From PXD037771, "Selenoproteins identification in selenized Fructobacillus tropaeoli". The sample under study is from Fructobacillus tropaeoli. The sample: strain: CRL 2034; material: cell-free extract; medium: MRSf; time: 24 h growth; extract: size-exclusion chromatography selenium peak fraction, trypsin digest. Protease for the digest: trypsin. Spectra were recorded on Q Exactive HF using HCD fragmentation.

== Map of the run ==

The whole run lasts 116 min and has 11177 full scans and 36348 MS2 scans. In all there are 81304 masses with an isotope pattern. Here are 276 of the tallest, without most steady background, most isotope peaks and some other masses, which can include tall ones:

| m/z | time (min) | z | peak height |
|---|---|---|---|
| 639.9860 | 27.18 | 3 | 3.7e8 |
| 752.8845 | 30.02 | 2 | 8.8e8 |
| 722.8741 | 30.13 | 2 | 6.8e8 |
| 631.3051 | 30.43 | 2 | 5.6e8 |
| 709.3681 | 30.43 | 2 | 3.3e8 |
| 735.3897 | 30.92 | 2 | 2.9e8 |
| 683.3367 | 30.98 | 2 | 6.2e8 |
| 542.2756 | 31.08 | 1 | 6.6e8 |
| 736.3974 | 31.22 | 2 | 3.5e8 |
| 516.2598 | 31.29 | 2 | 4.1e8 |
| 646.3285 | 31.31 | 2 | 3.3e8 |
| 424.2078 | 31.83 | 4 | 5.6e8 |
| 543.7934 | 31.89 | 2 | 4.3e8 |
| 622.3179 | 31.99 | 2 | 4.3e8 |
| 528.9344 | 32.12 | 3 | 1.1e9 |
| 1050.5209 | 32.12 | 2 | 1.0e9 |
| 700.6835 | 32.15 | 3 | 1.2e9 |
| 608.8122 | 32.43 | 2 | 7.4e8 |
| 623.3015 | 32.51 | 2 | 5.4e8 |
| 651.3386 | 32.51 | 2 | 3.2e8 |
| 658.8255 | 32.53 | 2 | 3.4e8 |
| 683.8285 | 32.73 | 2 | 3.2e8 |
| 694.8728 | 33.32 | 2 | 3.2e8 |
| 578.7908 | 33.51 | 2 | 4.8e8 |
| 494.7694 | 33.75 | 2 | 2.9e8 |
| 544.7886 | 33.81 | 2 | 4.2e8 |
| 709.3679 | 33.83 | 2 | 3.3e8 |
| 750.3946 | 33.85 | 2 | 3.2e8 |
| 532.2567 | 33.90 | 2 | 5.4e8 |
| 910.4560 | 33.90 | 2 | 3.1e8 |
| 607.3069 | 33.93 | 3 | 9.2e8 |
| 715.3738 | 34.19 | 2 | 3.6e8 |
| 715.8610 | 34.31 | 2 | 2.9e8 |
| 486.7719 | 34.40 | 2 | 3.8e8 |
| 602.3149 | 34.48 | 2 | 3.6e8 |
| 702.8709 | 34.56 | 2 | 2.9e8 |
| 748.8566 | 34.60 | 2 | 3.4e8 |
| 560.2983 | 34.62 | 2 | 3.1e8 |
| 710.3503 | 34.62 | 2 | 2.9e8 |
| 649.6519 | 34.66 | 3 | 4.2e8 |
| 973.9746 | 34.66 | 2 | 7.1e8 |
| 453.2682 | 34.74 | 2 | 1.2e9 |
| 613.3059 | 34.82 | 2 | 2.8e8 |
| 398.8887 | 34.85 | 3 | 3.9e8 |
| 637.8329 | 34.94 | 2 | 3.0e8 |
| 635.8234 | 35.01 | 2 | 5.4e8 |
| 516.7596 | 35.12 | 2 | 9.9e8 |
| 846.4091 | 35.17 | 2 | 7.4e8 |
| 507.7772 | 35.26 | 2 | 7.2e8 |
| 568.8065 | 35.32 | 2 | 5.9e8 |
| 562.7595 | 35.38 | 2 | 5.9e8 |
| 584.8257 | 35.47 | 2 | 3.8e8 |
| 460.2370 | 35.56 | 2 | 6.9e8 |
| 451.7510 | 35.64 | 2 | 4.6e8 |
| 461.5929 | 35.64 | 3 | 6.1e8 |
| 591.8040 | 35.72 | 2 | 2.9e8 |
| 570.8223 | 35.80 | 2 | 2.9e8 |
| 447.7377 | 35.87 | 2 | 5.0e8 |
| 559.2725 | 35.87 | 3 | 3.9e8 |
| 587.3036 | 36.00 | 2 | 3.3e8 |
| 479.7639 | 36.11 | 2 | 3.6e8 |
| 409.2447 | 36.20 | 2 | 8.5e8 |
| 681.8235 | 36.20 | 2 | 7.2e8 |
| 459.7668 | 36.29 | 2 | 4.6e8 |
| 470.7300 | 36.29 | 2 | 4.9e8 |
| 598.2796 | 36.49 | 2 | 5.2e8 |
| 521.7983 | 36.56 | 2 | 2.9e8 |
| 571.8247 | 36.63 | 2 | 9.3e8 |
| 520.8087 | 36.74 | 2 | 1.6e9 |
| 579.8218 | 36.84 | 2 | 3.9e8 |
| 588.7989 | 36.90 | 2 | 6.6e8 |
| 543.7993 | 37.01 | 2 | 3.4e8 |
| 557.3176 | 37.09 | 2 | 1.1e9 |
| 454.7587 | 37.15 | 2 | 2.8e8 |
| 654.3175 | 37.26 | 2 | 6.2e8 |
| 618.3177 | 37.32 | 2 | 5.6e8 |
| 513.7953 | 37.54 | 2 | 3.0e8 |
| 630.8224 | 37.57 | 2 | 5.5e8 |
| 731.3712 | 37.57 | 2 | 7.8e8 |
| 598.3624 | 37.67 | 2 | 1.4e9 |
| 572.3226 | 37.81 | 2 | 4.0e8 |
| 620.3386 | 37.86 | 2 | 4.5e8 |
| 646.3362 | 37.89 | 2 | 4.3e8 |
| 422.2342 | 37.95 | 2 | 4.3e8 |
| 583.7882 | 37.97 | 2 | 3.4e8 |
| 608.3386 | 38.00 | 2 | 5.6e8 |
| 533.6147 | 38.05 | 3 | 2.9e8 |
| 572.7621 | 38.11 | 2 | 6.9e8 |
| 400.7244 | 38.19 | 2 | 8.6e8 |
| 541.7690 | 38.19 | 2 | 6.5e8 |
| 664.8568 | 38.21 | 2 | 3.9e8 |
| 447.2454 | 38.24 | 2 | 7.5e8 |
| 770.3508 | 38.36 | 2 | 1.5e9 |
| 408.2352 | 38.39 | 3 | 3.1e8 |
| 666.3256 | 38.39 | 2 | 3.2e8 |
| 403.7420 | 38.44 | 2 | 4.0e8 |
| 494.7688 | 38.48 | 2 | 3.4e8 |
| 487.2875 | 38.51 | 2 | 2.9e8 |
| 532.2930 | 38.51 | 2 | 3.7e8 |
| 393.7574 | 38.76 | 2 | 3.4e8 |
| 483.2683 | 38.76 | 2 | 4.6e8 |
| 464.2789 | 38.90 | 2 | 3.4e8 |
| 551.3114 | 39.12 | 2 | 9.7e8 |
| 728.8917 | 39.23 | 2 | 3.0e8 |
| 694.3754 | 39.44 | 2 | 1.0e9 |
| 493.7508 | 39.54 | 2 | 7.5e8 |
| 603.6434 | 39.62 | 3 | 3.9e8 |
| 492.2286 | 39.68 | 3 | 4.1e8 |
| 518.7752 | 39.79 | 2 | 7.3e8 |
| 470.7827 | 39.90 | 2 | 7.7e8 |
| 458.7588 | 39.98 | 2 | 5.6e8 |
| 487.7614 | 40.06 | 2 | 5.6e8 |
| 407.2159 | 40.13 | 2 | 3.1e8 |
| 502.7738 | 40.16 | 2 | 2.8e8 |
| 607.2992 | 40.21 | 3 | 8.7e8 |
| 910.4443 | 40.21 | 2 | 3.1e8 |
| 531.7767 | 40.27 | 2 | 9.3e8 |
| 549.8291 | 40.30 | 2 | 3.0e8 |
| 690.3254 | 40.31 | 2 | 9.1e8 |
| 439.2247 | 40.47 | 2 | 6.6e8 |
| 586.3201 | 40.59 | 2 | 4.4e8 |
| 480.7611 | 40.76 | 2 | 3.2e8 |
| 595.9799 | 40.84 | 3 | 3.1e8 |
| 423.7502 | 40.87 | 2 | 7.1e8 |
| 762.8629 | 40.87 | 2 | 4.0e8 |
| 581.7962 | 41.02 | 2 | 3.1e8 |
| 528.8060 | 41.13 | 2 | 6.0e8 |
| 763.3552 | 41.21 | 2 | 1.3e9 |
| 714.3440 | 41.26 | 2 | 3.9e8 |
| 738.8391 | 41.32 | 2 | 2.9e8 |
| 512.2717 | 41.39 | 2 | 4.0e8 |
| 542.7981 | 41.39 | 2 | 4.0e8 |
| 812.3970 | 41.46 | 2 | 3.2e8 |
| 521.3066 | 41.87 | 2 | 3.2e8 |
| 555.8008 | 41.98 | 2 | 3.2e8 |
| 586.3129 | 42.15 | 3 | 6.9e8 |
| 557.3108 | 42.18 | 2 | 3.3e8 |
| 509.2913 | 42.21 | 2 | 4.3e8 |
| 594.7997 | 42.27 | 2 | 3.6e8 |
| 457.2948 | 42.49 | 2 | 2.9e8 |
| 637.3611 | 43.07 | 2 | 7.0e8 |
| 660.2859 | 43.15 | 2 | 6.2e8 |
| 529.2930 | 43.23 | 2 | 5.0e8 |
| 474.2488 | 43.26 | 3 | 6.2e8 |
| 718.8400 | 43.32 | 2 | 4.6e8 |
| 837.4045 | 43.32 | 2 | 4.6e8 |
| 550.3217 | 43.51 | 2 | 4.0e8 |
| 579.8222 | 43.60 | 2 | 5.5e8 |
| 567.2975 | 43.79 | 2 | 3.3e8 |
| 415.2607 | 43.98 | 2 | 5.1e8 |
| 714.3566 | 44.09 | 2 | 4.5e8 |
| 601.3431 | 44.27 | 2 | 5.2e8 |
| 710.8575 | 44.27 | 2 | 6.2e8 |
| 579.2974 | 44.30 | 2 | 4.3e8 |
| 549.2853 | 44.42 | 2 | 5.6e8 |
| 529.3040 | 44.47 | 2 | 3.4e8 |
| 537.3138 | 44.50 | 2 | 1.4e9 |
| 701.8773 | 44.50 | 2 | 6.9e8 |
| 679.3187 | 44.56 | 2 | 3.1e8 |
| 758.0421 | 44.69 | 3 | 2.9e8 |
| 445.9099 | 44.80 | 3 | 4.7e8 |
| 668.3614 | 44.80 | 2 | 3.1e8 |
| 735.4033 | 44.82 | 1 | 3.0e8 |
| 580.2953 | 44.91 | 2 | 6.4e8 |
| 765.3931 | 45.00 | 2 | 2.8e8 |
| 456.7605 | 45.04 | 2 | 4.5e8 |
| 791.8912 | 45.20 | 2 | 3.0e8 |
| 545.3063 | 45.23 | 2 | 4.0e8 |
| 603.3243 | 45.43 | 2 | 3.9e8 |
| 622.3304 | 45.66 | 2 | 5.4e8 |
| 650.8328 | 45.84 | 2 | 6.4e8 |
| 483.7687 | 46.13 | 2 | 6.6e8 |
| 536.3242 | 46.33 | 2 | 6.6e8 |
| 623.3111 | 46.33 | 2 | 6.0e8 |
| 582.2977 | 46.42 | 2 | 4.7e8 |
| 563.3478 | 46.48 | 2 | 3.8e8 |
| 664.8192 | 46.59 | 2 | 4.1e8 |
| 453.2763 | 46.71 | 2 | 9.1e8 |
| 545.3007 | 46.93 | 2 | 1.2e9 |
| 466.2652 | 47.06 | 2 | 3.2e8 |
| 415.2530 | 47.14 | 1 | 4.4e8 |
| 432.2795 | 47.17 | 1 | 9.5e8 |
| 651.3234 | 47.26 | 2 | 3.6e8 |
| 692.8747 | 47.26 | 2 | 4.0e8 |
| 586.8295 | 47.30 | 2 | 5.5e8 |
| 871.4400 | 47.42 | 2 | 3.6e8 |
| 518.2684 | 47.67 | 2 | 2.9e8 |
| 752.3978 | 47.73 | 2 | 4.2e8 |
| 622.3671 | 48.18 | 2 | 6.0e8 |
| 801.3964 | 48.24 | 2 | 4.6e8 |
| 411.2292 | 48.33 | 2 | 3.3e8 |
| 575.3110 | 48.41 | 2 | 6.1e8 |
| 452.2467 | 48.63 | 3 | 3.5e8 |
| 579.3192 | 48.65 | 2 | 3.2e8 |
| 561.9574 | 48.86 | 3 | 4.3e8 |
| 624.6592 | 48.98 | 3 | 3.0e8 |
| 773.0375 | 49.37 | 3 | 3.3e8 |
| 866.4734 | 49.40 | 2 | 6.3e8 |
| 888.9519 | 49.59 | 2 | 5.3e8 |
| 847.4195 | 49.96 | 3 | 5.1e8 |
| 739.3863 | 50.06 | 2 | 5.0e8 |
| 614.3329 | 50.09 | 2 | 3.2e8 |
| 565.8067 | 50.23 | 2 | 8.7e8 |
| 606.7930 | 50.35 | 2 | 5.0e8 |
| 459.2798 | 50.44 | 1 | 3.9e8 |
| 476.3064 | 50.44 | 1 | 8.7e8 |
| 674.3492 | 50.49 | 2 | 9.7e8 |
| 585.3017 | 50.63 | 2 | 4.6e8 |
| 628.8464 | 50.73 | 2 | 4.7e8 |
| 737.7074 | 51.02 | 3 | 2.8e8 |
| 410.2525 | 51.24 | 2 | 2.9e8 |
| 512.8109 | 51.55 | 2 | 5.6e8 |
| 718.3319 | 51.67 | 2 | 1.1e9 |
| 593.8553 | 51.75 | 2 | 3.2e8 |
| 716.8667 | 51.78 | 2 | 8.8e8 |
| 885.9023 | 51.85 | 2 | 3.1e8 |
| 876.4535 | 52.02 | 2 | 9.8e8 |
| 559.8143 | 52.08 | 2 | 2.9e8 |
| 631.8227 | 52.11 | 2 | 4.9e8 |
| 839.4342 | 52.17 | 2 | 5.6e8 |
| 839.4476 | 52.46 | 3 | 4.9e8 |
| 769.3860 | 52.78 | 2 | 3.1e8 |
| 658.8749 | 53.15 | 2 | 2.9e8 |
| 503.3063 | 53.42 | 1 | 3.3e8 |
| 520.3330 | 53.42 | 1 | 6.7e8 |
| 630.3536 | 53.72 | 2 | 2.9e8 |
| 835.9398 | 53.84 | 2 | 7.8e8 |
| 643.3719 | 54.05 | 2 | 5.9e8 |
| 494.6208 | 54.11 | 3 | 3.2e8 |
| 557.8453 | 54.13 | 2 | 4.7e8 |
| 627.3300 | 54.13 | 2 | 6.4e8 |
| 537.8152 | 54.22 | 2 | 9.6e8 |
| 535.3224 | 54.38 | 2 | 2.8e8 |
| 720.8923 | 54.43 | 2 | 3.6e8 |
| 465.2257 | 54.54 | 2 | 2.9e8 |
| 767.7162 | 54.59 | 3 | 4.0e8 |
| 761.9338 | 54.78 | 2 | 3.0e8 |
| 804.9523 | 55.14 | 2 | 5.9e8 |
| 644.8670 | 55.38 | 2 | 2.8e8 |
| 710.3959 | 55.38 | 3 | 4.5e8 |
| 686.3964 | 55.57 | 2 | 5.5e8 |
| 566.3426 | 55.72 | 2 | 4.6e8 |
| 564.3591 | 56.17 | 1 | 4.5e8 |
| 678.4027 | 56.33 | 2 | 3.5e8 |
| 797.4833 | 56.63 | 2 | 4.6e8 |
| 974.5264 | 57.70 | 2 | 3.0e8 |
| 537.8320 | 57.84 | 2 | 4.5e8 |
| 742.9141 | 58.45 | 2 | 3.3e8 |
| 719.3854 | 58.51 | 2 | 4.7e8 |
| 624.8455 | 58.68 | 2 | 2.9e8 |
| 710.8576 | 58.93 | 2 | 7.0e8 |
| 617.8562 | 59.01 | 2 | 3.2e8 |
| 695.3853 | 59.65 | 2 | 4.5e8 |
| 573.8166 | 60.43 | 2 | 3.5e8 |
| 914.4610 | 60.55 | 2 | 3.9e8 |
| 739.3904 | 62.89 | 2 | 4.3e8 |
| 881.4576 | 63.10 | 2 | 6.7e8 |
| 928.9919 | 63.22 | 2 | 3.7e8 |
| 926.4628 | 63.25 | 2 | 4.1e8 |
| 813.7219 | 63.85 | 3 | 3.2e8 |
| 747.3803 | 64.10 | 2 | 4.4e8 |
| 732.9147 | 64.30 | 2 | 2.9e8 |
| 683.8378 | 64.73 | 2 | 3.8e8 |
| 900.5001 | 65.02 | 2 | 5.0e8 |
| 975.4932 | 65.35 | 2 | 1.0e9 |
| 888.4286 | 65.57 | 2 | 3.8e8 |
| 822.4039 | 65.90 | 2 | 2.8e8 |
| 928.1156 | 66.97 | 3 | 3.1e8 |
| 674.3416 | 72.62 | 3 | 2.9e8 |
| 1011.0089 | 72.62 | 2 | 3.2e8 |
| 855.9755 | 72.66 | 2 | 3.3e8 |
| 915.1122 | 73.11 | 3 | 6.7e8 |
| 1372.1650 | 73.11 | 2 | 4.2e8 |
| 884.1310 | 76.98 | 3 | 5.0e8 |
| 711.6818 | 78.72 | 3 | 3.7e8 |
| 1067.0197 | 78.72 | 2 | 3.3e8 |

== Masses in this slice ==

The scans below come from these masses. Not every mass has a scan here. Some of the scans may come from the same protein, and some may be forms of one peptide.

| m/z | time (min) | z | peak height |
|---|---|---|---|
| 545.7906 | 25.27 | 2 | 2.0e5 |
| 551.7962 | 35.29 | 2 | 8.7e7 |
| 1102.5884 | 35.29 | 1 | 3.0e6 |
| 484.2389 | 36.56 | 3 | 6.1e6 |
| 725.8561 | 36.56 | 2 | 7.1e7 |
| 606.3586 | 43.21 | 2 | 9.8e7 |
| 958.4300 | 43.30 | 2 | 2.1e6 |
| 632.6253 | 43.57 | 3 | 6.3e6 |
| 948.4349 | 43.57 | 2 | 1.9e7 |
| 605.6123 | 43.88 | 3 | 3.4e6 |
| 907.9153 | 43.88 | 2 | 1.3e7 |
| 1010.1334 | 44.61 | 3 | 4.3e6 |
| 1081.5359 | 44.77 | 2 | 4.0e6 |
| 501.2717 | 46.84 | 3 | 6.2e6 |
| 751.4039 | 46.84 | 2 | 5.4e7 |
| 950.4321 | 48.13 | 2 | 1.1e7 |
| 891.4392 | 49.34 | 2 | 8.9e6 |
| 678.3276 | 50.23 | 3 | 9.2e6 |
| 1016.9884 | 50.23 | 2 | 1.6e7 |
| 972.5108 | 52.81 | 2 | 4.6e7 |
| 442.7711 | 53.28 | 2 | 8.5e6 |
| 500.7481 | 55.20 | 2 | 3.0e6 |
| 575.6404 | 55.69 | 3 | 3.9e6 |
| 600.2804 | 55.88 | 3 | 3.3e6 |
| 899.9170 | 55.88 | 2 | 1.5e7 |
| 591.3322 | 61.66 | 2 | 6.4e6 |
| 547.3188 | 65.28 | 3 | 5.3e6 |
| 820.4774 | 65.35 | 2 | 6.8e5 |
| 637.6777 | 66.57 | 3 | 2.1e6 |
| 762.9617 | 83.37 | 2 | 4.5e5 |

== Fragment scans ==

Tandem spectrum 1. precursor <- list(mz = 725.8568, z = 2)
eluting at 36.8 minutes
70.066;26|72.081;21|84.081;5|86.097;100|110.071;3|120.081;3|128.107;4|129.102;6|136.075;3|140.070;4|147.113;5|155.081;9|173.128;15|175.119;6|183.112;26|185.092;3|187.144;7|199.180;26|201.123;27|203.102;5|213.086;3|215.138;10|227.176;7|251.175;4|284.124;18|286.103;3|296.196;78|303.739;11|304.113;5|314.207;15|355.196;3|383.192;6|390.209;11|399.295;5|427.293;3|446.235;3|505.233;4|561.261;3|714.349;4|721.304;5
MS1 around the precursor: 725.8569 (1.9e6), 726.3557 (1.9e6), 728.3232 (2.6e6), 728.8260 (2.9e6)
Putative peptide: VTLISDTSEDTNR
Reliability: 0.99
Not ruled out: nothing close
Annotation:
m/z 72.081: imm(V)
m/z 86.097: imm(L/I)
m/z 173.128: a2
m/z 175.119: y1
m/z 183.112: b2-H2O
m/z 187.144: int TL-CO
m/z 199.180: int LI-CO
m/z 201.123: b2
m/z 215.138: int TL
m/z 227.176: int LI
m/z 286.103: int SDT-H2O
m/z 296.196: b3-H2O
m/z 304.113: int SDT
m/z 314.207: b3
m/z 390.209: y3
m/z 399.295: a4
m/z 427.293: b4
m/z 505.233: y4
m/z 721.304: y6

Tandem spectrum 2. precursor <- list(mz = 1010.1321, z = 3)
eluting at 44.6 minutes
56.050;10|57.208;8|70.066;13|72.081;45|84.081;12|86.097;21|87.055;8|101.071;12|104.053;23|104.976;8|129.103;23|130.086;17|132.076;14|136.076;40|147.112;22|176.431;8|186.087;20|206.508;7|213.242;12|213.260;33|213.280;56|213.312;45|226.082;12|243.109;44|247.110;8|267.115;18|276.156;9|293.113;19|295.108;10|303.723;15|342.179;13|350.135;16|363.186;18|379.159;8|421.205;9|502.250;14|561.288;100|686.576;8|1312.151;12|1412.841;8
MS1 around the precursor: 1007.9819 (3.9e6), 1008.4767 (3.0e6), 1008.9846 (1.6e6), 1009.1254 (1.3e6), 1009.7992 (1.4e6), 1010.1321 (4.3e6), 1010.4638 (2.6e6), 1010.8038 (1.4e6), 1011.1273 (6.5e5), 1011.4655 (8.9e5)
Putative peptide: none found

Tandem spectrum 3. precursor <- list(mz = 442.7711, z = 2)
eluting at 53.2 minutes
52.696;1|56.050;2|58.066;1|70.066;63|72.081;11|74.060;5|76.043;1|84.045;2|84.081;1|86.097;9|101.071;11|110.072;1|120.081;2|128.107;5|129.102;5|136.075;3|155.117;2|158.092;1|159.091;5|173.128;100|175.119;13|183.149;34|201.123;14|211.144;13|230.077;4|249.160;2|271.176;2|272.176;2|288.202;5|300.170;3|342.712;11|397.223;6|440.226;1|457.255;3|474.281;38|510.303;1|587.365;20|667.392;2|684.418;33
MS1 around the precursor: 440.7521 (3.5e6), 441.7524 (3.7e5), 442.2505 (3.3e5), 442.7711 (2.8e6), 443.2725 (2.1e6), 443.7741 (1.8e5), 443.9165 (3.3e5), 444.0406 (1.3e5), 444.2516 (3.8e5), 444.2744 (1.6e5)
Putative peptide: TVPLWLR
Reliability: 0.99
Not ruled out: nothing close
Annotation:
m/z 70.066: imm(P)
m/z 72.081: imm(V)
m/z 74.060: a1
m/z 86.097: imm(L/I)
m/z 158.092: y1-NH3
m/z 159.091: imm(W)
m/z 173.128: a2
m/z 175.119: y1
m/z 183.149: int PL-CO
m/z 201.123: b2
m/z 211.144: int PL
m/z 271.176: y2-NH3
m/z 272.176: int LW-CO
m/z 288.202: y2
m/z 300.170: int LW
m/z 342.712: y5++
m/z 397.223: int PLW
m/z 457.255: y3-NH3
m/z 474.281: y3
m/z 510.303: int PLWL
m/z 587.365: y4
m/z 667.392: y5-NH3
m/z 684.418: y5

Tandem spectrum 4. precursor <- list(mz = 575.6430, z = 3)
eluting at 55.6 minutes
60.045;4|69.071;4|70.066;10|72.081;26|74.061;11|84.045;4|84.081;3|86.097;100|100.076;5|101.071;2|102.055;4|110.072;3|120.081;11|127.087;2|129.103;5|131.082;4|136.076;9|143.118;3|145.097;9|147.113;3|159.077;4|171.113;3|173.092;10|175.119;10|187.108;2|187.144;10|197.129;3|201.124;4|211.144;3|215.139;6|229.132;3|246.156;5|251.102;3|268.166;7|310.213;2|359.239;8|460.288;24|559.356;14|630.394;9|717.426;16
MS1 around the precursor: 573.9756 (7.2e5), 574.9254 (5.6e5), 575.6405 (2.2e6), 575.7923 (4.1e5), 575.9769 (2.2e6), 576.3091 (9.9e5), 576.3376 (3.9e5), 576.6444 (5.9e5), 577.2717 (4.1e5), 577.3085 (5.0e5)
Putative peptide: ATLTDYETISAVTIAR
Reliability: 0.99
Not ruled out: nothing close
Annotation:
m/z 60.045: imm(S)
m/z 72.081: imm(V)
m/z 74.061: imm(T)
m/z 84.045: imm(E-H2O)
m/z 86.097: imm(L/I)
m/z 102.055: imm(E)
m/z 131.082: int SA-CO
m/z 136.076: imm(Y)
m/z 143.118: int AV-CO
m/z 145.097: a2
m/z 159.077: int SA
m/z 171.113: int AV
m/z 173.092: b2
m/z 175.119: y1
m/z 187.144: int TL-CO
m/z 197.129: int TL-H2O
m/z 201.124: int IS
m/z 215.139: int TL
m/z 229.132: y2-NH3
m/z 246.156: y2
m/z 268.166: b3-H2O
m/z 359.239: y3
m/z 460.288: y4
m/z 559.356: y5
m/z 630.394: y6
m/z 717.426: y7

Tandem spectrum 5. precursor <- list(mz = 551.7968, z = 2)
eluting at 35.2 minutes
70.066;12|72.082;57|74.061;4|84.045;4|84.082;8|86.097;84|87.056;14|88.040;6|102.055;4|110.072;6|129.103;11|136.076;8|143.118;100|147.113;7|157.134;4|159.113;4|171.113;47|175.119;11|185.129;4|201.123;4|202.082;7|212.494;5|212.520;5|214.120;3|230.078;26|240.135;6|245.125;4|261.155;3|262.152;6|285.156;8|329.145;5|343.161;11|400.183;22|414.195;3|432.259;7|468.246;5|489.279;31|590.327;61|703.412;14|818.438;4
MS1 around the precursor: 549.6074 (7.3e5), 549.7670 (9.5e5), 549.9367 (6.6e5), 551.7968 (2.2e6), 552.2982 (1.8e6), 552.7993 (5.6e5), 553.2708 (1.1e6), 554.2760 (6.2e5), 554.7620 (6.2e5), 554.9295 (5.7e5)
Putative peptide: AVNDITGGISR
Reliability: 0.99
Not ruled out: nothing close
Annotation:
m/z 72.082: imm(V)
m/z 74.061: imm(T)
m/z 86.097: imm(L/I)
m/z 87.056: imm(N)
m/z 88.040: imm(D)
m/z 143.118: a2
m/z 171.113: b2
m/z 175.119: y1
m/z 201.123: int IS
m/z 202.082: int ND-CO
m/z 214.120: int VN
m/z 230.078: int ND
m/z 245.125: y2-NH3
m/z 262.152: y2
m/z 285.156: b3
m/z 329.145: int VND
m/z 343.161: int NDI
m/z 400.183: b4
m/z 432.259: y4
m/z 489.279: y5
m/z 590.327: y6
m/z 703.412: y7
m/z 818.438: y8

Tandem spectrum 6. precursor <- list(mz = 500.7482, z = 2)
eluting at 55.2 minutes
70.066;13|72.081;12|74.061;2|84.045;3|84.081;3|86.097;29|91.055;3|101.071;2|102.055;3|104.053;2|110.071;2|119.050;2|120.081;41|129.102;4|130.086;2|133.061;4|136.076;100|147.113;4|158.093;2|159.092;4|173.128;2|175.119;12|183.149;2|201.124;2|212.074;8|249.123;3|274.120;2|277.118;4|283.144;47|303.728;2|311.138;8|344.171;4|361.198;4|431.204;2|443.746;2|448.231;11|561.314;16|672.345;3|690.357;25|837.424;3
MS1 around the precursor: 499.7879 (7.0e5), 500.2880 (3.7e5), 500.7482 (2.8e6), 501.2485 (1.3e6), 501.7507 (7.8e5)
Putative peptide: YFELSWR
Reliability: 0.99
Not ruled out: nothing close
Annotation:
m/z 84.045: imm(E-H2O)
m/z 86.097: imm(L/I)
m/z 102.055: imm(E)
m/z 120.081: imm(F)
m/z 136.076: imm(Y)
m/z 158.093: y1-NH3
m/z 159.092: imm(W)
m/z 173.128: int LS-CO
m/z 175.119: y1
m/z 201.124: int LS
m/z 249.123: int FE-CO
m/z 274.120: int SW
m/z 277.118: int FE
m/z 283.144: a2
m/z 311.138: b2
m/z 344.171: y2-NH3
m/z 361.198: y2
m/z 431.204: y3-NH3
m/z 448.231: y3
m/z 561.314: y4
m/z 672.345: y5-H2O
m/z 690.357: y5
m/z 837.424: y6

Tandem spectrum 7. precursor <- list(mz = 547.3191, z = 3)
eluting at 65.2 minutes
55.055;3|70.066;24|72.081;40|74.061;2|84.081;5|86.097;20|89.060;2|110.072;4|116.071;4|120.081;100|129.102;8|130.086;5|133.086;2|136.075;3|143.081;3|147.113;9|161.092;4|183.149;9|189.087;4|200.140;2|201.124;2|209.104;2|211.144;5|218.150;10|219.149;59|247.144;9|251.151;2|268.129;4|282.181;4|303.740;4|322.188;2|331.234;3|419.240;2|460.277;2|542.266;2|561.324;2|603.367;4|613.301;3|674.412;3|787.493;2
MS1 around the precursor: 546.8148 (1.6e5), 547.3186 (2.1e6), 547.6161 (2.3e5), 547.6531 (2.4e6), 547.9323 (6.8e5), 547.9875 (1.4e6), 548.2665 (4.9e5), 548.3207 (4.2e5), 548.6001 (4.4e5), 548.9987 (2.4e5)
Putative peptide: FVSTPIAHILTEIAK
Reliability: 0.99
Not ruled out: nothing close
Annotation:
m/z 70.066: imm(P)
m/z 72.081: imm(V)
m/z 74.061: y1++
m/z 84.081: imm(K-NH3)
m/z 86.097: imm(L/I)
m/z 110.072: imm(H)
m/z 120.081: imm(F)
m/z 129.102: y1-H2O
m/z 130.086: y1-NH3
m/z 147.113: y1
m/z 161.092: int ST-CO
m/z 183.149: int PI-CO
m/z 189.087: int ST
m/z 200.140: y2-H2O
m/z 201.124: y2-NH3
m/z 209.104: int AH
m/z 211.144: int PI
m/z 218.150: y2
m/z 219.149: a2
m/z 247.144: b2
m/z 251.151: int HI
m/z 282.181: int PIA
m/z 322.188: int IAH
m/z 331.234: y3
m/z 419.240: int PIAH
m/z 460.277: y4
m/z 561.324: y5
m/z 603.367: y11++
m/z 674.412: y6
m/z 787.493: y7

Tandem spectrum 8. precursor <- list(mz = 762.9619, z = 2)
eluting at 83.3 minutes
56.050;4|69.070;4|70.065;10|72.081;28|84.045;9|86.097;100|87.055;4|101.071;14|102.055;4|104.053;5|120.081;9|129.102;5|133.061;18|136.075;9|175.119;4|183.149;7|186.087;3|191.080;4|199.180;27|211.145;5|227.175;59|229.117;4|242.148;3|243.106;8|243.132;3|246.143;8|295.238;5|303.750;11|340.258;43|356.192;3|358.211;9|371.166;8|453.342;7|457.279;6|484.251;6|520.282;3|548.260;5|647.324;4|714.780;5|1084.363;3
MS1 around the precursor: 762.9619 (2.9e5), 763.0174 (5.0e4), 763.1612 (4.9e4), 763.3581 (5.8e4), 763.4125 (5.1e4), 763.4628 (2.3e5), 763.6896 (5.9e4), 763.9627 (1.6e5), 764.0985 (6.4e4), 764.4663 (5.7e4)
Putative peptide: LILLPIFVNQQIN
Reliability: 0.75
Not ruled out: nothing close
Annotation:
m/z 70.065: imm(P)
m/z 72.081: imm(V)
m/z 84.045: imm(Q-NH3)
m/z 86.097: imm(L/I)
m/z 87.055: imm(N)
m/z 101.071: imm(Q)
m/z 120.081: imm(F)
m/z 133.061: y1
m/z 183.149: int LP-CO
m/z 199.180: a2
m/z 211.145: int LP
m/z 227.175: b2
m/z 229.117: y2-NH3
m/z 242.148: int QI
m/z 243.106: int NQ
m/z 246.143: y2
m/z 340.258: b3
m/z 356.192: y3-H2O
m/z 358.211: int PIF
m/z 371.166: int NQQ
m/z 453.342: b4
m/z 457.279: int PIFV
m/z 484.251: y4-H2O

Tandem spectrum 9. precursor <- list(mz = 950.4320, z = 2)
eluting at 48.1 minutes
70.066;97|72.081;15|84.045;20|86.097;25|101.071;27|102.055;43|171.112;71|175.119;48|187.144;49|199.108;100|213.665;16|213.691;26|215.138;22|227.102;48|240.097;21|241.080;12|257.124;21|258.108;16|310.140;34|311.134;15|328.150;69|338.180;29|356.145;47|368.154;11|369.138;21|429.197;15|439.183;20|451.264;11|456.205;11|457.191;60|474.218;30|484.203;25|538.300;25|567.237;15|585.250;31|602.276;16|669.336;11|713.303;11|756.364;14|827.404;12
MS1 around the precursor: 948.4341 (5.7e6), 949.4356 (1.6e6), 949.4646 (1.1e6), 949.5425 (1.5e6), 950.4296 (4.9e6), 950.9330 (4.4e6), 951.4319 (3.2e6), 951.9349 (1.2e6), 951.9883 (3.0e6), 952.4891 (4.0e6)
Putative peptide: TPEEQQAASMASMSLYR
Reliability: 0.99
Not ruled out: nothing close
Annotation:
m/z 70.066: imm(P)
m/z 84.045: imm(E-H2O)
m/z 86.097: imm(L/I)
m/z 101.071: imm(Q)
m/z 102.055: imm(E)
m/z 171.112: a2
m/z 175.119: y1
m/z 199.108: b2
m/z 227.102: int PE
m/z 240.097: int EQ-H2O
m/z 257.124: int QQ
m/z 258.108: int EQ
m/z 310.140: b3-H2O
m/z 328.150: b3
m/z 338.180: y2
m/z 356.145: int PEE
m/z 429.197: a4
m/z 439.183: b4-H2O
m/z 451.264: y3
m/z 457.191: b4
m/z 484.203: int PEEQ
m/z 538.300: y4
m/z 567.237: b5-H2O
m/z 585.250: b5
m/z 669.336: y5
m/z 713.303: b6
m/z 756.364: y6
m/z 827.404: y7

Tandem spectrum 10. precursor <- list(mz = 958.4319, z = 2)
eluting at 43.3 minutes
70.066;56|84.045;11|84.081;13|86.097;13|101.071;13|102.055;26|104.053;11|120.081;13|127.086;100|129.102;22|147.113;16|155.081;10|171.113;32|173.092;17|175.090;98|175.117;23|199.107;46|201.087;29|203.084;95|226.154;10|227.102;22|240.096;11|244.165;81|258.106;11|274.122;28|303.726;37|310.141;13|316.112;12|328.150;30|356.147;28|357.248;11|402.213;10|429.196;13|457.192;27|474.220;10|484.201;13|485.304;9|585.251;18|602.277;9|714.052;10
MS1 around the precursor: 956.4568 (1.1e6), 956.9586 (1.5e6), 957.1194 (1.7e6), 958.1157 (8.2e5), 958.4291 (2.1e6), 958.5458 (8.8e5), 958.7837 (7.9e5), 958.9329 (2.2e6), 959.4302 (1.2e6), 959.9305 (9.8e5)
Compared with scan 9, the neutral mass is about 16.00 Da heavier. Shared peaks include scan 9's b2, b3, b4, b5 and y1.
Putative peptide: TPEEQQAASM[Oxidation]ASMSLYR
Reliability: 0.60
Not ruled out: TPEEQQAASMASM[Oxidation]SLYR - 0.30
The peaks do not settle the modification site.
Annotation for the first candidate:
m/z 70.066: imm(P)
m/z 84.045: imm(E-H2O)
m/z 86.097: imm(L/I)
m/z 101.071: imm(Q)
m/z 102.055: imm(E)
m/z 104.053: imm(M)
m/z 171.113: a2
m/z 175.117: y1
m/z 199.107: b2
m/z 310.141: b3-H2O
m/z 328.150: b3
m/z 356.147: int PEE
m/z 429.196: a4
m/z 457.192: b4
m/z 484.201: int PEEQ
m/z 585.251: b5
m/z 602.277: y11++

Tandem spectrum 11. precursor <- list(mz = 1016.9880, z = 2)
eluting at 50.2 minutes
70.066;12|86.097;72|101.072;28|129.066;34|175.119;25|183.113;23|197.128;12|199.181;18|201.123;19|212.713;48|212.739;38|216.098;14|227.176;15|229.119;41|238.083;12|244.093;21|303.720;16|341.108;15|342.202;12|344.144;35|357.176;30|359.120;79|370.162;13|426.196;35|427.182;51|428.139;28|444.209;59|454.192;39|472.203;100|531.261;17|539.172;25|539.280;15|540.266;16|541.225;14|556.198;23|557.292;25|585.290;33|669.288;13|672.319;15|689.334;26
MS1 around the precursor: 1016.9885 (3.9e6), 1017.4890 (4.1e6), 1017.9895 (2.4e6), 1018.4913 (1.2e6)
Putative peptide: GADDLLSQPASAAFGTNQNR
Reliability: 0.90
Not ruled out: nothing close
Annotation:
m/z 70.066: imm(P)
m/z 86.097: imm(L/I)
m/z 101.072: a2
m/z 129.066: b2
m/z 175.119: y1
m/z 183.113: int LS-H2O
m/z 199.181: int LL-CO
m/z 201.123: int LS
m/z 216.098: a3
m/z 227.176: int LL
m/z 229.119: int DL
m/z 244.093: b3
m/z 341.108: b4-H2O
m/z 342.202: int DLL
m/z 344.144: int DDL
m/z 359.120: b4
m/z 444.209: a5
m/z 454.192: b5-H2O
m/z 472.203: b5
m/z 531.261: y4
m/z 557.292: a6
m/z 585.290: b6
m/z 672.319: b7
m/z 689.334: y6

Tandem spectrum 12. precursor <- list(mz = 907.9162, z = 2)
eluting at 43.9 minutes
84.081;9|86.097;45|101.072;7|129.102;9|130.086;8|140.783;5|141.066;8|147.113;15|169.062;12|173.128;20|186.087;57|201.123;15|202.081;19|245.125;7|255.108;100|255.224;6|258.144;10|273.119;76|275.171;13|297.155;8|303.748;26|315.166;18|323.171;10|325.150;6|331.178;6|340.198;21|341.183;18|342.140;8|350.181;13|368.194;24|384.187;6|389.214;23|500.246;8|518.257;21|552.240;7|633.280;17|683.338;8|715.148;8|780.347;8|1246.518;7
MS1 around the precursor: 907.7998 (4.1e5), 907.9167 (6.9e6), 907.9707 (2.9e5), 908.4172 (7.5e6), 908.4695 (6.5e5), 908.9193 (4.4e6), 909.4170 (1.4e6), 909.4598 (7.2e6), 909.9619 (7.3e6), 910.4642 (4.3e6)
Putative peptide: ANSISNLM[Oxidation]STFDENQK
Reliability: 0.99
Not ruled out: nothing close
Annotation:
m/z 84.081: imm(K-NH3)
m/z 86.097: imm(L/I)
m/z 101.072: imm(Q)
m/z 129.102: y1-H2O
m/z 130.086: y1-NH3
m/z 147.113: y1
m/z 169.062: b2-NH3
m/z 173.128: int SI-CO
m/z 186.087: b2
m/z 201.123: int SI
m/z 202.081: int NS
m/z 245.125: a3
m/z 255.108: b3-H2O
m/z 258.144: y2-NH3
m/z 273.119: b3
m/z 275.171: y2
m/z 297.155: int NSI-H2O
m/z 315.166: int NSI
m/z 368.194: b4-H2O
m/z 389.214: y3
m/z 500.246: y4-H2O
m/z 518.257: y4
m/z 633.280: y5
m/z 683.338: b7-NH3
m/z 780.347: y6

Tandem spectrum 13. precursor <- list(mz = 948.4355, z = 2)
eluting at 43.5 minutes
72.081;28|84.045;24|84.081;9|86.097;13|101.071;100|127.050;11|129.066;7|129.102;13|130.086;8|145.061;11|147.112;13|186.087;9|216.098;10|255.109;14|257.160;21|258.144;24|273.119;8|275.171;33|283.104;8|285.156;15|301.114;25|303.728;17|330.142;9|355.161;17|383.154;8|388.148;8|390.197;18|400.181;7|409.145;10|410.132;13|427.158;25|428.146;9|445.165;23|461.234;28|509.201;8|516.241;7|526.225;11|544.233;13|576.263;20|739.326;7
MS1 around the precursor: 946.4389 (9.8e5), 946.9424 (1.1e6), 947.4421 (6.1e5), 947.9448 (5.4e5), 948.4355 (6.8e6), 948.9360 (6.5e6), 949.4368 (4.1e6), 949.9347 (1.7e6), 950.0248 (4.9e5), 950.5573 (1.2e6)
Putative peptide: GSQGDVNGIITDYDADQK
Reliability: 0.99
Not ruled out: nothing close
Annotation:
m/z 72.081: imm(V)
m/z 84.045: imm(Q-NH3)
m/z 84.081: imm(K-NH3)
m/z 86.097: imm(L/I)
m/z 101.071: imm(Q)
m/z 127.050: b2-H2O
m/z 129.102: y1-H2O
m/z 130.086: y1-NH3
m/z 145.061: b2
m/z 147.112: y1
m/z 186.087: int QG
m/z 216.098: int SQ
m/z 255.109: b3-H2O
m/z 257.160: y2-H2O
m/z 258.144: y2-NH3
m/z 273.119: b3
m/z 275.171: y2
m/z 285.156: int NGI
m/z 301.114: int QGD
m/z 330.142: b4
m/z 388.148: int SQGD
m/z 390.197: y3
m/z 400.181: int QGDV
m/z 427.158: b5-H2O
m/z 445.165: b5
m/z 461.234: y4
m/z 516.241: a6
m/z 526.225: b6-H2O
m/z 544.233: b6
m/z 576.263: y5
m/z 739.326: y6

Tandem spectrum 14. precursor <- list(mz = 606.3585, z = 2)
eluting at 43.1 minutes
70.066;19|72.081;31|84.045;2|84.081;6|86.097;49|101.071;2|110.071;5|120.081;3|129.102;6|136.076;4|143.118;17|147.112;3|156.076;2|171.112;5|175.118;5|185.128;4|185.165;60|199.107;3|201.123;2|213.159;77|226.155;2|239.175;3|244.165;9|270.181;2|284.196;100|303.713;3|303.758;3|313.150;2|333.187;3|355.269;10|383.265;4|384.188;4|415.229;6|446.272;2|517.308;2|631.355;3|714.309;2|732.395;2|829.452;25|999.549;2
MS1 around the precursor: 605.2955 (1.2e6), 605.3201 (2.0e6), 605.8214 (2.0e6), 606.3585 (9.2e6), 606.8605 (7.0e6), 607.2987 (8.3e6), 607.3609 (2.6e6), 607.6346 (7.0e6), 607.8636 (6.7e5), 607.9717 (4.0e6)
Putative peptide: VIAVPTNAIGTR
Reliability: 0.99
Not ruled out: nothing close
Annotation:
m/z 70.066: imm(P)
m/z 72.081: imm(V)
m/z 86.097: imm(L/I)
m/z 143.118: int AV-CO
m/z 171.112: int AV
m/z 175.118: y1
m/z 185.128: int IA
m/z 185.165: a2
m/z 199.107: int PT
m/z 213.159: b2
m/z 284.196: b3
m/z 313.150: int PTN
m/z 333.187: y3
m/z 355.269: a4
m/z 383.265: b4
m/z 384.188: int PTNA
m/z 415.229: y8++
m/z 446.272: y4
m/z 517.308: y5
m/z 631.355: y6
m/z 732.395: y7
m/z 829.452: y8
m/z 999.549: y10

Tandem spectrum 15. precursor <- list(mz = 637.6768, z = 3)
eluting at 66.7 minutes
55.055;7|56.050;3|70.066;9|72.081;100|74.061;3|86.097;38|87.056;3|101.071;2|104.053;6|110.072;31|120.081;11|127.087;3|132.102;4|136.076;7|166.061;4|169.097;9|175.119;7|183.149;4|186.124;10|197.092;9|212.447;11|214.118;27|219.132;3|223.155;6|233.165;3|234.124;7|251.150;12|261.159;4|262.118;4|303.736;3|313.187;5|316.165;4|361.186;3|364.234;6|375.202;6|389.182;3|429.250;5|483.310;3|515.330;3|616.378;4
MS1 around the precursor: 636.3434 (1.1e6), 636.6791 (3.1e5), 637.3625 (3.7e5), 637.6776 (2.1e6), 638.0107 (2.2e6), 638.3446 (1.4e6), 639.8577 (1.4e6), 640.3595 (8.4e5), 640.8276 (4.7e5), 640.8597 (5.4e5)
Putative peptide: VNFILHPIDDMTNILR
Reliability: 0.90
Not ruled out: nothing close
Annotation:
m/z 70.066: imm(P)
m/z 72.081: imm(V)
m/z 74.061: imm(T)
m/z 86.097: imm(L/I)
m/z 87.056: imm(N)
m/z 104.053: imm(M)
m/z 110.072: imm(H)
m/z 120.081: imm(F)
m/z 175.119: y1
m/z 186.124: a2
m/z 197.092: b2-NH3
m/z 214.118: b2
m/z 223.155: int LH-CO
m/z 233.165: int FI-CO
m/z 234.124: int NF-CO
m/z 251.150: int LH
m/z 261.159: int FI
m/z 262.118: int NF
m/z 361.186: b3
m/z 364.234: int ILH
m/z 375.202: int NFI
m/z 515.330: y4
m/z 616.378: y5

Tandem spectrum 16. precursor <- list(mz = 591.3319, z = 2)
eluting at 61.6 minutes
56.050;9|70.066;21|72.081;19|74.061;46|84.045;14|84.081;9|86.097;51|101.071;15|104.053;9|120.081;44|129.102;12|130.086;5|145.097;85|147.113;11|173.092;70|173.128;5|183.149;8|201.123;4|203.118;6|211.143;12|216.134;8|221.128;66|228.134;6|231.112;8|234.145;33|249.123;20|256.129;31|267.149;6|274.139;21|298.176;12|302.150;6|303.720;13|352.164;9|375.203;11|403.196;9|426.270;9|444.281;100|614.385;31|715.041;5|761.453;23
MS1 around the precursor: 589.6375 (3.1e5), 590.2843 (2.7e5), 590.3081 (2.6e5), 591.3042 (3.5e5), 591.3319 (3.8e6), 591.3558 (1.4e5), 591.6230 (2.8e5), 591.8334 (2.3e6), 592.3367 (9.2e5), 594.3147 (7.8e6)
Putative peptide: TATFFGLPLSK
Reliability: 0.99
Not ruled out: nothing close
Annotation:
m/z 70.066: imm(P)
m/z 74.061: a1
m/z 84.081: imm(K-NH3)
m/z 86.097: imm(L/I)
m/z 120.081: imm(F)
m/z 129.102: y1-H2O
m/z 130.086: y1-NH3
m/z 145.097: a2
m/z 147.113: y1
m/z 173.092: b2
m/z 173.128: int LS-CO
m/z 183.149: int LP-CO
m/z 201.123: int LS
m/z 211.143: int LP
m/z 216.134: y2-H2O
m/z 221.128: int TF-CO
m/z 231.112: int TF-H2O
m/z 234.145: y2
m/z 249.123: int TF
m/z 256.129: b3-H2O
m/z 274.139: b3
m/z 298.176: int PLS
m/z 352.164: int FFG
m/z 403.196: b4-H2O
m/z 426.270: y4-H2O
m/z 444.281: y4
m/z 614.385: y6
m/z 761.453: y7

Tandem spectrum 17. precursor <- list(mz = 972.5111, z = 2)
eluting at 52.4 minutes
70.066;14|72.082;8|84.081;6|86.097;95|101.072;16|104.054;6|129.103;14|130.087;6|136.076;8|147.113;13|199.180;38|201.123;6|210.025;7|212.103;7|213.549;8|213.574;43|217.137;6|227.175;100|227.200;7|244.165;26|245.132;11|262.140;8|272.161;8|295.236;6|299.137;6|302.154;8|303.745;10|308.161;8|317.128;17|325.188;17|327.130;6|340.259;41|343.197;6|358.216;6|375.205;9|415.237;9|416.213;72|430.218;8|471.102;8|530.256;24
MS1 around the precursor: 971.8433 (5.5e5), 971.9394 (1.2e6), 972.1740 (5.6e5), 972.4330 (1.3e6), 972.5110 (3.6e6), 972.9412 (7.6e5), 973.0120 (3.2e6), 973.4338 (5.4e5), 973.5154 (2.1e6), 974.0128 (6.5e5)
Putative peptide: LLIMGQVTESQTINPGDK
Reliability: 0.90
Not ruled out: nothing close
Annotation:
m/z 70.066: imm(P)
m/z 72.082: imm(V)
m/z 84.081: imm(K-NH3)
m/z 86.097: imm(L/I)
m/z 101.072: imm(Q)
m/z 104.054: imm(M)
m/z 129.103: y1-H2O
m/z 130.087: y1-NH3
m/z 147.113: y1
m/z 199.180: a2
m/z 201.123: int VT
m/z 212.103: int NP
m/z 217.137: int IM-CO
m/z 227.175: b2
m/z 245.132: int IM
m/z 262.140: y2
m/z 302.154: int IMG
m/z 317.128: int MGQ
m/z 325.188: int INP
m/z 340.259: b3
m/z 343.197: int QTI
m/z 358.216: int LIM
m/z 415.237: int LIMG
m/z 416.213: y4
m/z 530.256: y5

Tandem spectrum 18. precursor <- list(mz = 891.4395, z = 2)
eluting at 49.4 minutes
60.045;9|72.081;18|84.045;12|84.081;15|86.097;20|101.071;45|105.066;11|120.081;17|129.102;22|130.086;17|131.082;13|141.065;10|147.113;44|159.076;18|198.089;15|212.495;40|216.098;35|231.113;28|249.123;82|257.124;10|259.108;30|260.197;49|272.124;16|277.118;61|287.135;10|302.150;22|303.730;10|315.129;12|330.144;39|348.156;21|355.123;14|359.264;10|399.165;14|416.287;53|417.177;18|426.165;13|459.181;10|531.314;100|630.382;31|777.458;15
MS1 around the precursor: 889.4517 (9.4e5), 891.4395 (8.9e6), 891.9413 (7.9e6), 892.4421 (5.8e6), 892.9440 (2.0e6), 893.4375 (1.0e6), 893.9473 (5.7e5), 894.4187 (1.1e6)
Putative peptide: unknown

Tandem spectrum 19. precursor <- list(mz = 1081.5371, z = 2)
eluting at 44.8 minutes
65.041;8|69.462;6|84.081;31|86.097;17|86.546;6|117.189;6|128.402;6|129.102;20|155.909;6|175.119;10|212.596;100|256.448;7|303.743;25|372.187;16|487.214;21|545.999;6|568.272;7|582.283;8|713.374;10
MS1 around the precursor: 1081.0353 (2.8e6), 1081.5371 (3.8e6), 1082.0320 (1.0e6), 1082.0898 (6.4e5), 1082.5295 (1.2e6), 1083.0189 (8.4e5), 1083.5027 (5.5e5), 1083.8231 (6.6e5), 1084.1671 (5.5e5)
Putative peptide: KGADDLLSQPASAAFGTNQNR picked at isotope +1
Reliability: 0.60
Not ruled out: nothing close
Annotation:
m/z 84.081: imm(K-NH3)
m/z 86.097: imm(L/I)
m/z 175.119: y1
m/z 372.187: b4
m/z 487.214: b5
m/z 582.283: b6-H2O
m/z 713.374: b7

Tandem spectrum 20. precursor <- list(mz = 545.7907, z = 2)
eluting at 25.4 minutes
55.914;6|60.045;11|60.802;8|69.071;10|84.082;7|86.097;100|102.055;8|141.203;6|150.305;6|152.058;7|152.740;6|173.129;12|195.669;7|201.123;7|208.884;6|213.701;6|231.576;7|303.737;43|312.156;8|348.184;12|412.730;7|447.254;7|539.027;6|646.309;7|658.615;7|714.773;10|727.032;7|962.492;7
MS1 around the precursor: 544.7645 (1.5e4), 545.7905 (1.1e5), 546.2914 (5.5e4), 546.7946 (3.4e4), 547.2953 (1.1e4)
Putative peptide: ISEVNTVNSK
Reliability: 0.90
Not ruled out: nothing close
Annotation:
m/z 60.045: imm(S)
m/z 84.082: imm(K-NH3)
m/z 86.097: imm(L/I)
m/z 102.055: imm(E)
m/z 173.129: a2
m/z 201.123: b2
m/z 312.156: b3-H2O
m/z 348.184: y3
m/z 447.254: y4

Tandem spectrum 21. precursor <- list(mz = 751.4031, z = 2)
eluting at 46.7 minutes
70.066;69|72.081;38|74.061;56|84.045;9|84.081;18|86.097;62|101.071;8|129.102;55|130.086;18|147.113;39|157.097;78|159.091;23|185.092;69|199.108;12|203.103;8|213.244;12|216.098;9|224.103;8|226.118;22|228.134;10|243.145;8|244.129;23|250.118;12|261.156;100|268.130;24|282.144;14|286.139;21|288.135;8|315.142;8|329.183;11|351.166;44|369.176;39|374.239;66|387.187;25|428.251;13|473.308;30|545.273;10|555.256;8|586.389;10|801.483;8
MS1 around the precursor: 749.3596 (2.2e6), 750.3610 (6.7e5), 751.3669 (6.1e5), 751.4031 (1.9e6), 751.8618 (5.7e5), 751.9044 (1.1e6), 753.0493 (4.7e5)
Putative peptide: SPTTWQSQLVINK
Reliability: 0.99
Not ruled out: nothing close
Annotation:
m/z 70.066: imm(P)
m/z 72.081: imm(V)
m/z 74.061: imm(T)
m/z 84.045: imm(Q-NH3)
m/z 84.081: imm(K-NH3)
m/z 86.097: imm(L/I)
m/z 101.071: imm(Q)
m/z 129.102: y1-H2O
m/z 130.086: y1-NH3
m/z 147.113: y1
m/z 157.097: a2
m/z 159.091: imm(W)
m/z 185.092: b2
m/z 199.108: int PT
m/z 203.103: int TT
m/z 216.098: int QS
m/z 228.134: int IN
m/z 243.145: y2-H2O
m/z 244.129: y2-NH3
m/z 261.156: y2
m/z 268.130: b3-H2O
m/z 286.139: b3
m/z 288.135: int TW
m/z 315.142: int WQ
m/z 329.183: int SQL
m/z 369.176: b4-H2O
m/z 374.239: y3
m/z 387.187: b4
m/z 428.251: int SQLV
m/z 473.308: y4
m/z 555.256: b5-H2O
m/z 586.389: y5
m/z 801.483: y7

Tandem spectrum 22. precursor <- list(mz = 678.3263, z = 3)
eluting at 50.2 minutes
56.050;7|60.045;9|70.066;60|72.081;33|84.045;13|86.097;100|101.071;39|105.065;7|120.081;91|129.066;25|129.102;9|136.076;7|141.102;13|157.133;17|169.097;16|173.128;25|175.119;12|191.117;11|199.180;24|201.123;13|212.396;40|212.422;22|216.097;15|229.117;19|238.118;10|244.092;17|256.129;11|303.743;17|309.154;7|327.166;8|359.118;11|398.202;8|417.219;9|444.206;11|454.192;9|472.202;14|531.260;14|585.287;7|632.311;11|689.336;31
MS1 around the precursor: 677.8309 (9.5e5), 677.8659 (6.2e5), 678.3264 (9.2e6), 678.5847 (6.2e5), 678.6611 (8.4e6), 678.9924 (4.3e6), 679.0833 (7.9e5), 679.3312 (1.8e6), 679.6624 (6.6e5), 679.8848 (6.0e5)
Same neutral mass as scan 11, at another charge and at about the same time. Recurring here: that scan's b2, b3, b4, b5, b6, y1, y4 and y6.
Putative peptide: GADDLLSQPASAAFGTNQNR
Reliability: 0.99
Not ruled out: nothing close
Annotation:
m/z 60.045: imm(S)
m/z 70.066: imm(P)
m/z 84.045: imm(Q-NH3)
m/z 86.097: imm(L/I)
m/z 101.071: a2
m/z 120.081: imm(F)
m/z 129.066: b2
m/z 141.102: int PA-CO
m/z 169.097: int PA
m/z 173.128: int LS-CO
m/z 175.119: y1
m/z 201.123: int LS
m/z 216.097: a3
m/z 229.117: int DL
m/z 238.118: int PAS-H2O
m/z 244.092: b3
m/z 256.129: int PAS
m/z 327.166: int PASA
m/z 359.118: b4
m/z 398.202: int PASAA
m/z 417.219: y3
m/z 444.206: a5
m/z 454.192: b5-H2O
m/z 472.202: b5
m/z 531.260: y4
m/z 585.287: b6
m/z 632.311: y5
m/z 689.336: y6

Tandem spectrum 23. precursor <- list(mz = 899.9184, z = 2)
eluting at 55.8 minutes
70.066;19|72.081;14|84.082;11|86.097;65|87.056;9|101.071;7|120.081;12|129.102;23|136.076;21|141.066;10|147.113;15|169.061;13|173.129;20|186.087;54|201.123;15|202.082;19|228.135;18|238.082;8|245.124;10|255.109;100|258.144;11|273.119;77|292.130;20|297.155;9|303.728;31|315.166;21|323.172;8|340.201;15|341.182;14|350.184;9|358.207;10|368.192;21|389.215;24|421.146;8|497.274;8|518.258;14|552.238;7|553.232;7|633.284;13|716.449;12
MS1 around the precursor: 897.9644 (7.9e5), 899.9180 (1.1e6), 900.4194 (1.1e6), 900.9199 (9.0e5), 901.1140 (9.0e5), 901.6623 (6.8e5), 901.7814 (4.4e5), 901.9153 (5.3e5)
Relative to scan 12, the neutral mass is about 16.00 Da lighter. Shared peaks include that scan's b2, b3, y1, y3, y4 and y5.
Putative peptide: ANSISNLMSTFDENQK
Reliability: 0.90
Not ruled out: nothing close
Annotation:
m/z 84.082: imm(K-NH3)
m/z 86.097: imm(L/I)
m/z 87.056: imm(N)
m/z 101.071: imm(Q)
m/z 120.081: imm(F)
m/z 129.102: y1-H2O
m/z 147.113: y1
m/z 169.061: b2-NH3
m/z 173.129: int SI-CO
m/z 186.087: b2
m/z 201.123: int SI
m/z 202.082: int NS
m/z 228.135: int NL
m/z 245.124: a3
m/z 255.109: b3-H2O
m/z 258.144: y2-NH3
m/z 273.119: b3
m/z 297.155: int NSI-H2O
m/z 315.166: int NSI
m/z 368.192: b4-H2O
m/z 389.215: y3
m/z 518.258: y4
m/z 633.284: y5

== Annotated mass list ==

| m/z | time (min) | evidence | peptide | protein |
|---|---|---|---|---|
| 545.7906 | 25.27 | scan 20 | ISEVNTVNSK | mreC |
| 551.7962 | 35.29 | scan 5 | AVNDITGGISR | mreC |
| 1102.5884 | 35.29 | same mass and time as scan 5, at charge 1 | AVNDITGGISR | mreC |
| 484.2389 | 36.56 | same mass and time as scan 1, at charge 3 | VTLISDTSEDTNR | mreC |
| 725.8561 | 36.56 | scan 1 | VTLISDTSEDTNR | mreC |
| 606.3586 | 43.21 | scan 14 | VIAVPTNAIGTR | mreC |
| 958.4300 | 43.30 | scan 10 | TPEEQQAASM[Oxidation]ASMSLYR (site uncertain) | oxaA2 |
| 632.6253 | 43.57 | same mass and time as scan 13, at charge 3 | GSQGDVNGIITDYDADQK | mreC |
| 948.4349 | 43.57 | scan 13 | GSQGDVNGIITDYDADQK | mreC |
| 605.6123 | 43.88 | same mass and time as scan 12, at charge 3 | ANSISNLM[Oxidation]STFDENQK | mreC |
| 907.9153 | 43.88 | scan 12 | ANSISNLM[Oxidation]STFDENQK | mreC |
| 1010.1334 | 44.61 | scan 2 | unknown | - |
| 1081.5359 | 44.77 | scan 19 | KGADDLLSQPASAAFGTNQNR picked at isotope +1 (uncertain) | oxaA2, if the peptide is right |
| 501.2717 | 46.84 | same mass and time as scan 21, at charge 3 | SPTTWQSQLVINK | mreC |
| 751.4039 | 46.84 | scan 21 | SPTTWQSQLVINK | mreC |
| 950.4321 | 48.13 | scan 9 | TPEEQQAASMASMSLYR | oxaA2 |
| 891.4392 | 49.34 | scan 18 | unknown | - |
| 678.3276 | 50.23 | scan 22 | GADDLLSQPASAAFGTNQNR | oxaA2 |
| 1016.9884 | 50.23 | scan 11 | GADDLLSQPASAAFGTNQNR | oxaA2 |
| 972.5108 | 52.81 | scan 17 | LLIMGQVTESQTINPGDK | mreC |
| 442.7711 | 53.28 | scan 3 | TVPLWLR | map |
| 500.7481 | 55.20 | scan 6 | YFELSWR | map |
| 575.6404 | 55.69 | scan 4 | ATLTDYETISAVTIAR | mreC |
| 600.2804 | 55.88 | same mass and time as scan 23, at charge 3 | ANSISNLMSTFDENQK | mreC |
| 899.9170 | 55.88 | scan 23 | ANSISNLMSTFDENQK | mreC |
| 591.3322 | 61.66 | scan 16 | TATFFGLPLSK | oxaA2 |
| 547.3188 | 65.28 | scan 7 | FVSTPIAHILTEIAK | oxaA2 |
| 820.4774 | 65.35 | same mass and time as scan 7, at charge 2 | FVSTPIAHILTEIAK | oxaA2 |
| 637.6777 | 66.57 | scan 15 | VNFILHPIDDMTNILR | map |
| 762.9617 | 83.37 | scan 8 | LILLPIFVNQQIN (uncertain) | oxaA2, if the peptide is right |

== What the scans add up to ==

- Scans 1, 4, 5, 12, 13, 14, 17, 20, 21 and 23: 9 peptides of Cell shape-determining protein MreC (mreC, A0A3F3H172). These scans cover residues 43-81, 114-142, 164-186 and 193-228 of its 284 residues.
- Scans 3, 6 and 15: 3 peptides of Conserved membrane protein (map, A0A3F3H0X8). These scans cover residues 8-14, 114-120 and 141-156 of its 236 residues.
- Scans 7, 9, 10, 11, 16 and 22: 4 peptides of Membrane protein insertase Oxa1/YidC/SpoIIIJ (YidC) (oxaA2, A0A3F3H1V9). These scans cover residues 33-47, 107-123, 160-170 and 262-281 of its 315 residues. Scans 8 and 19 may belong here too.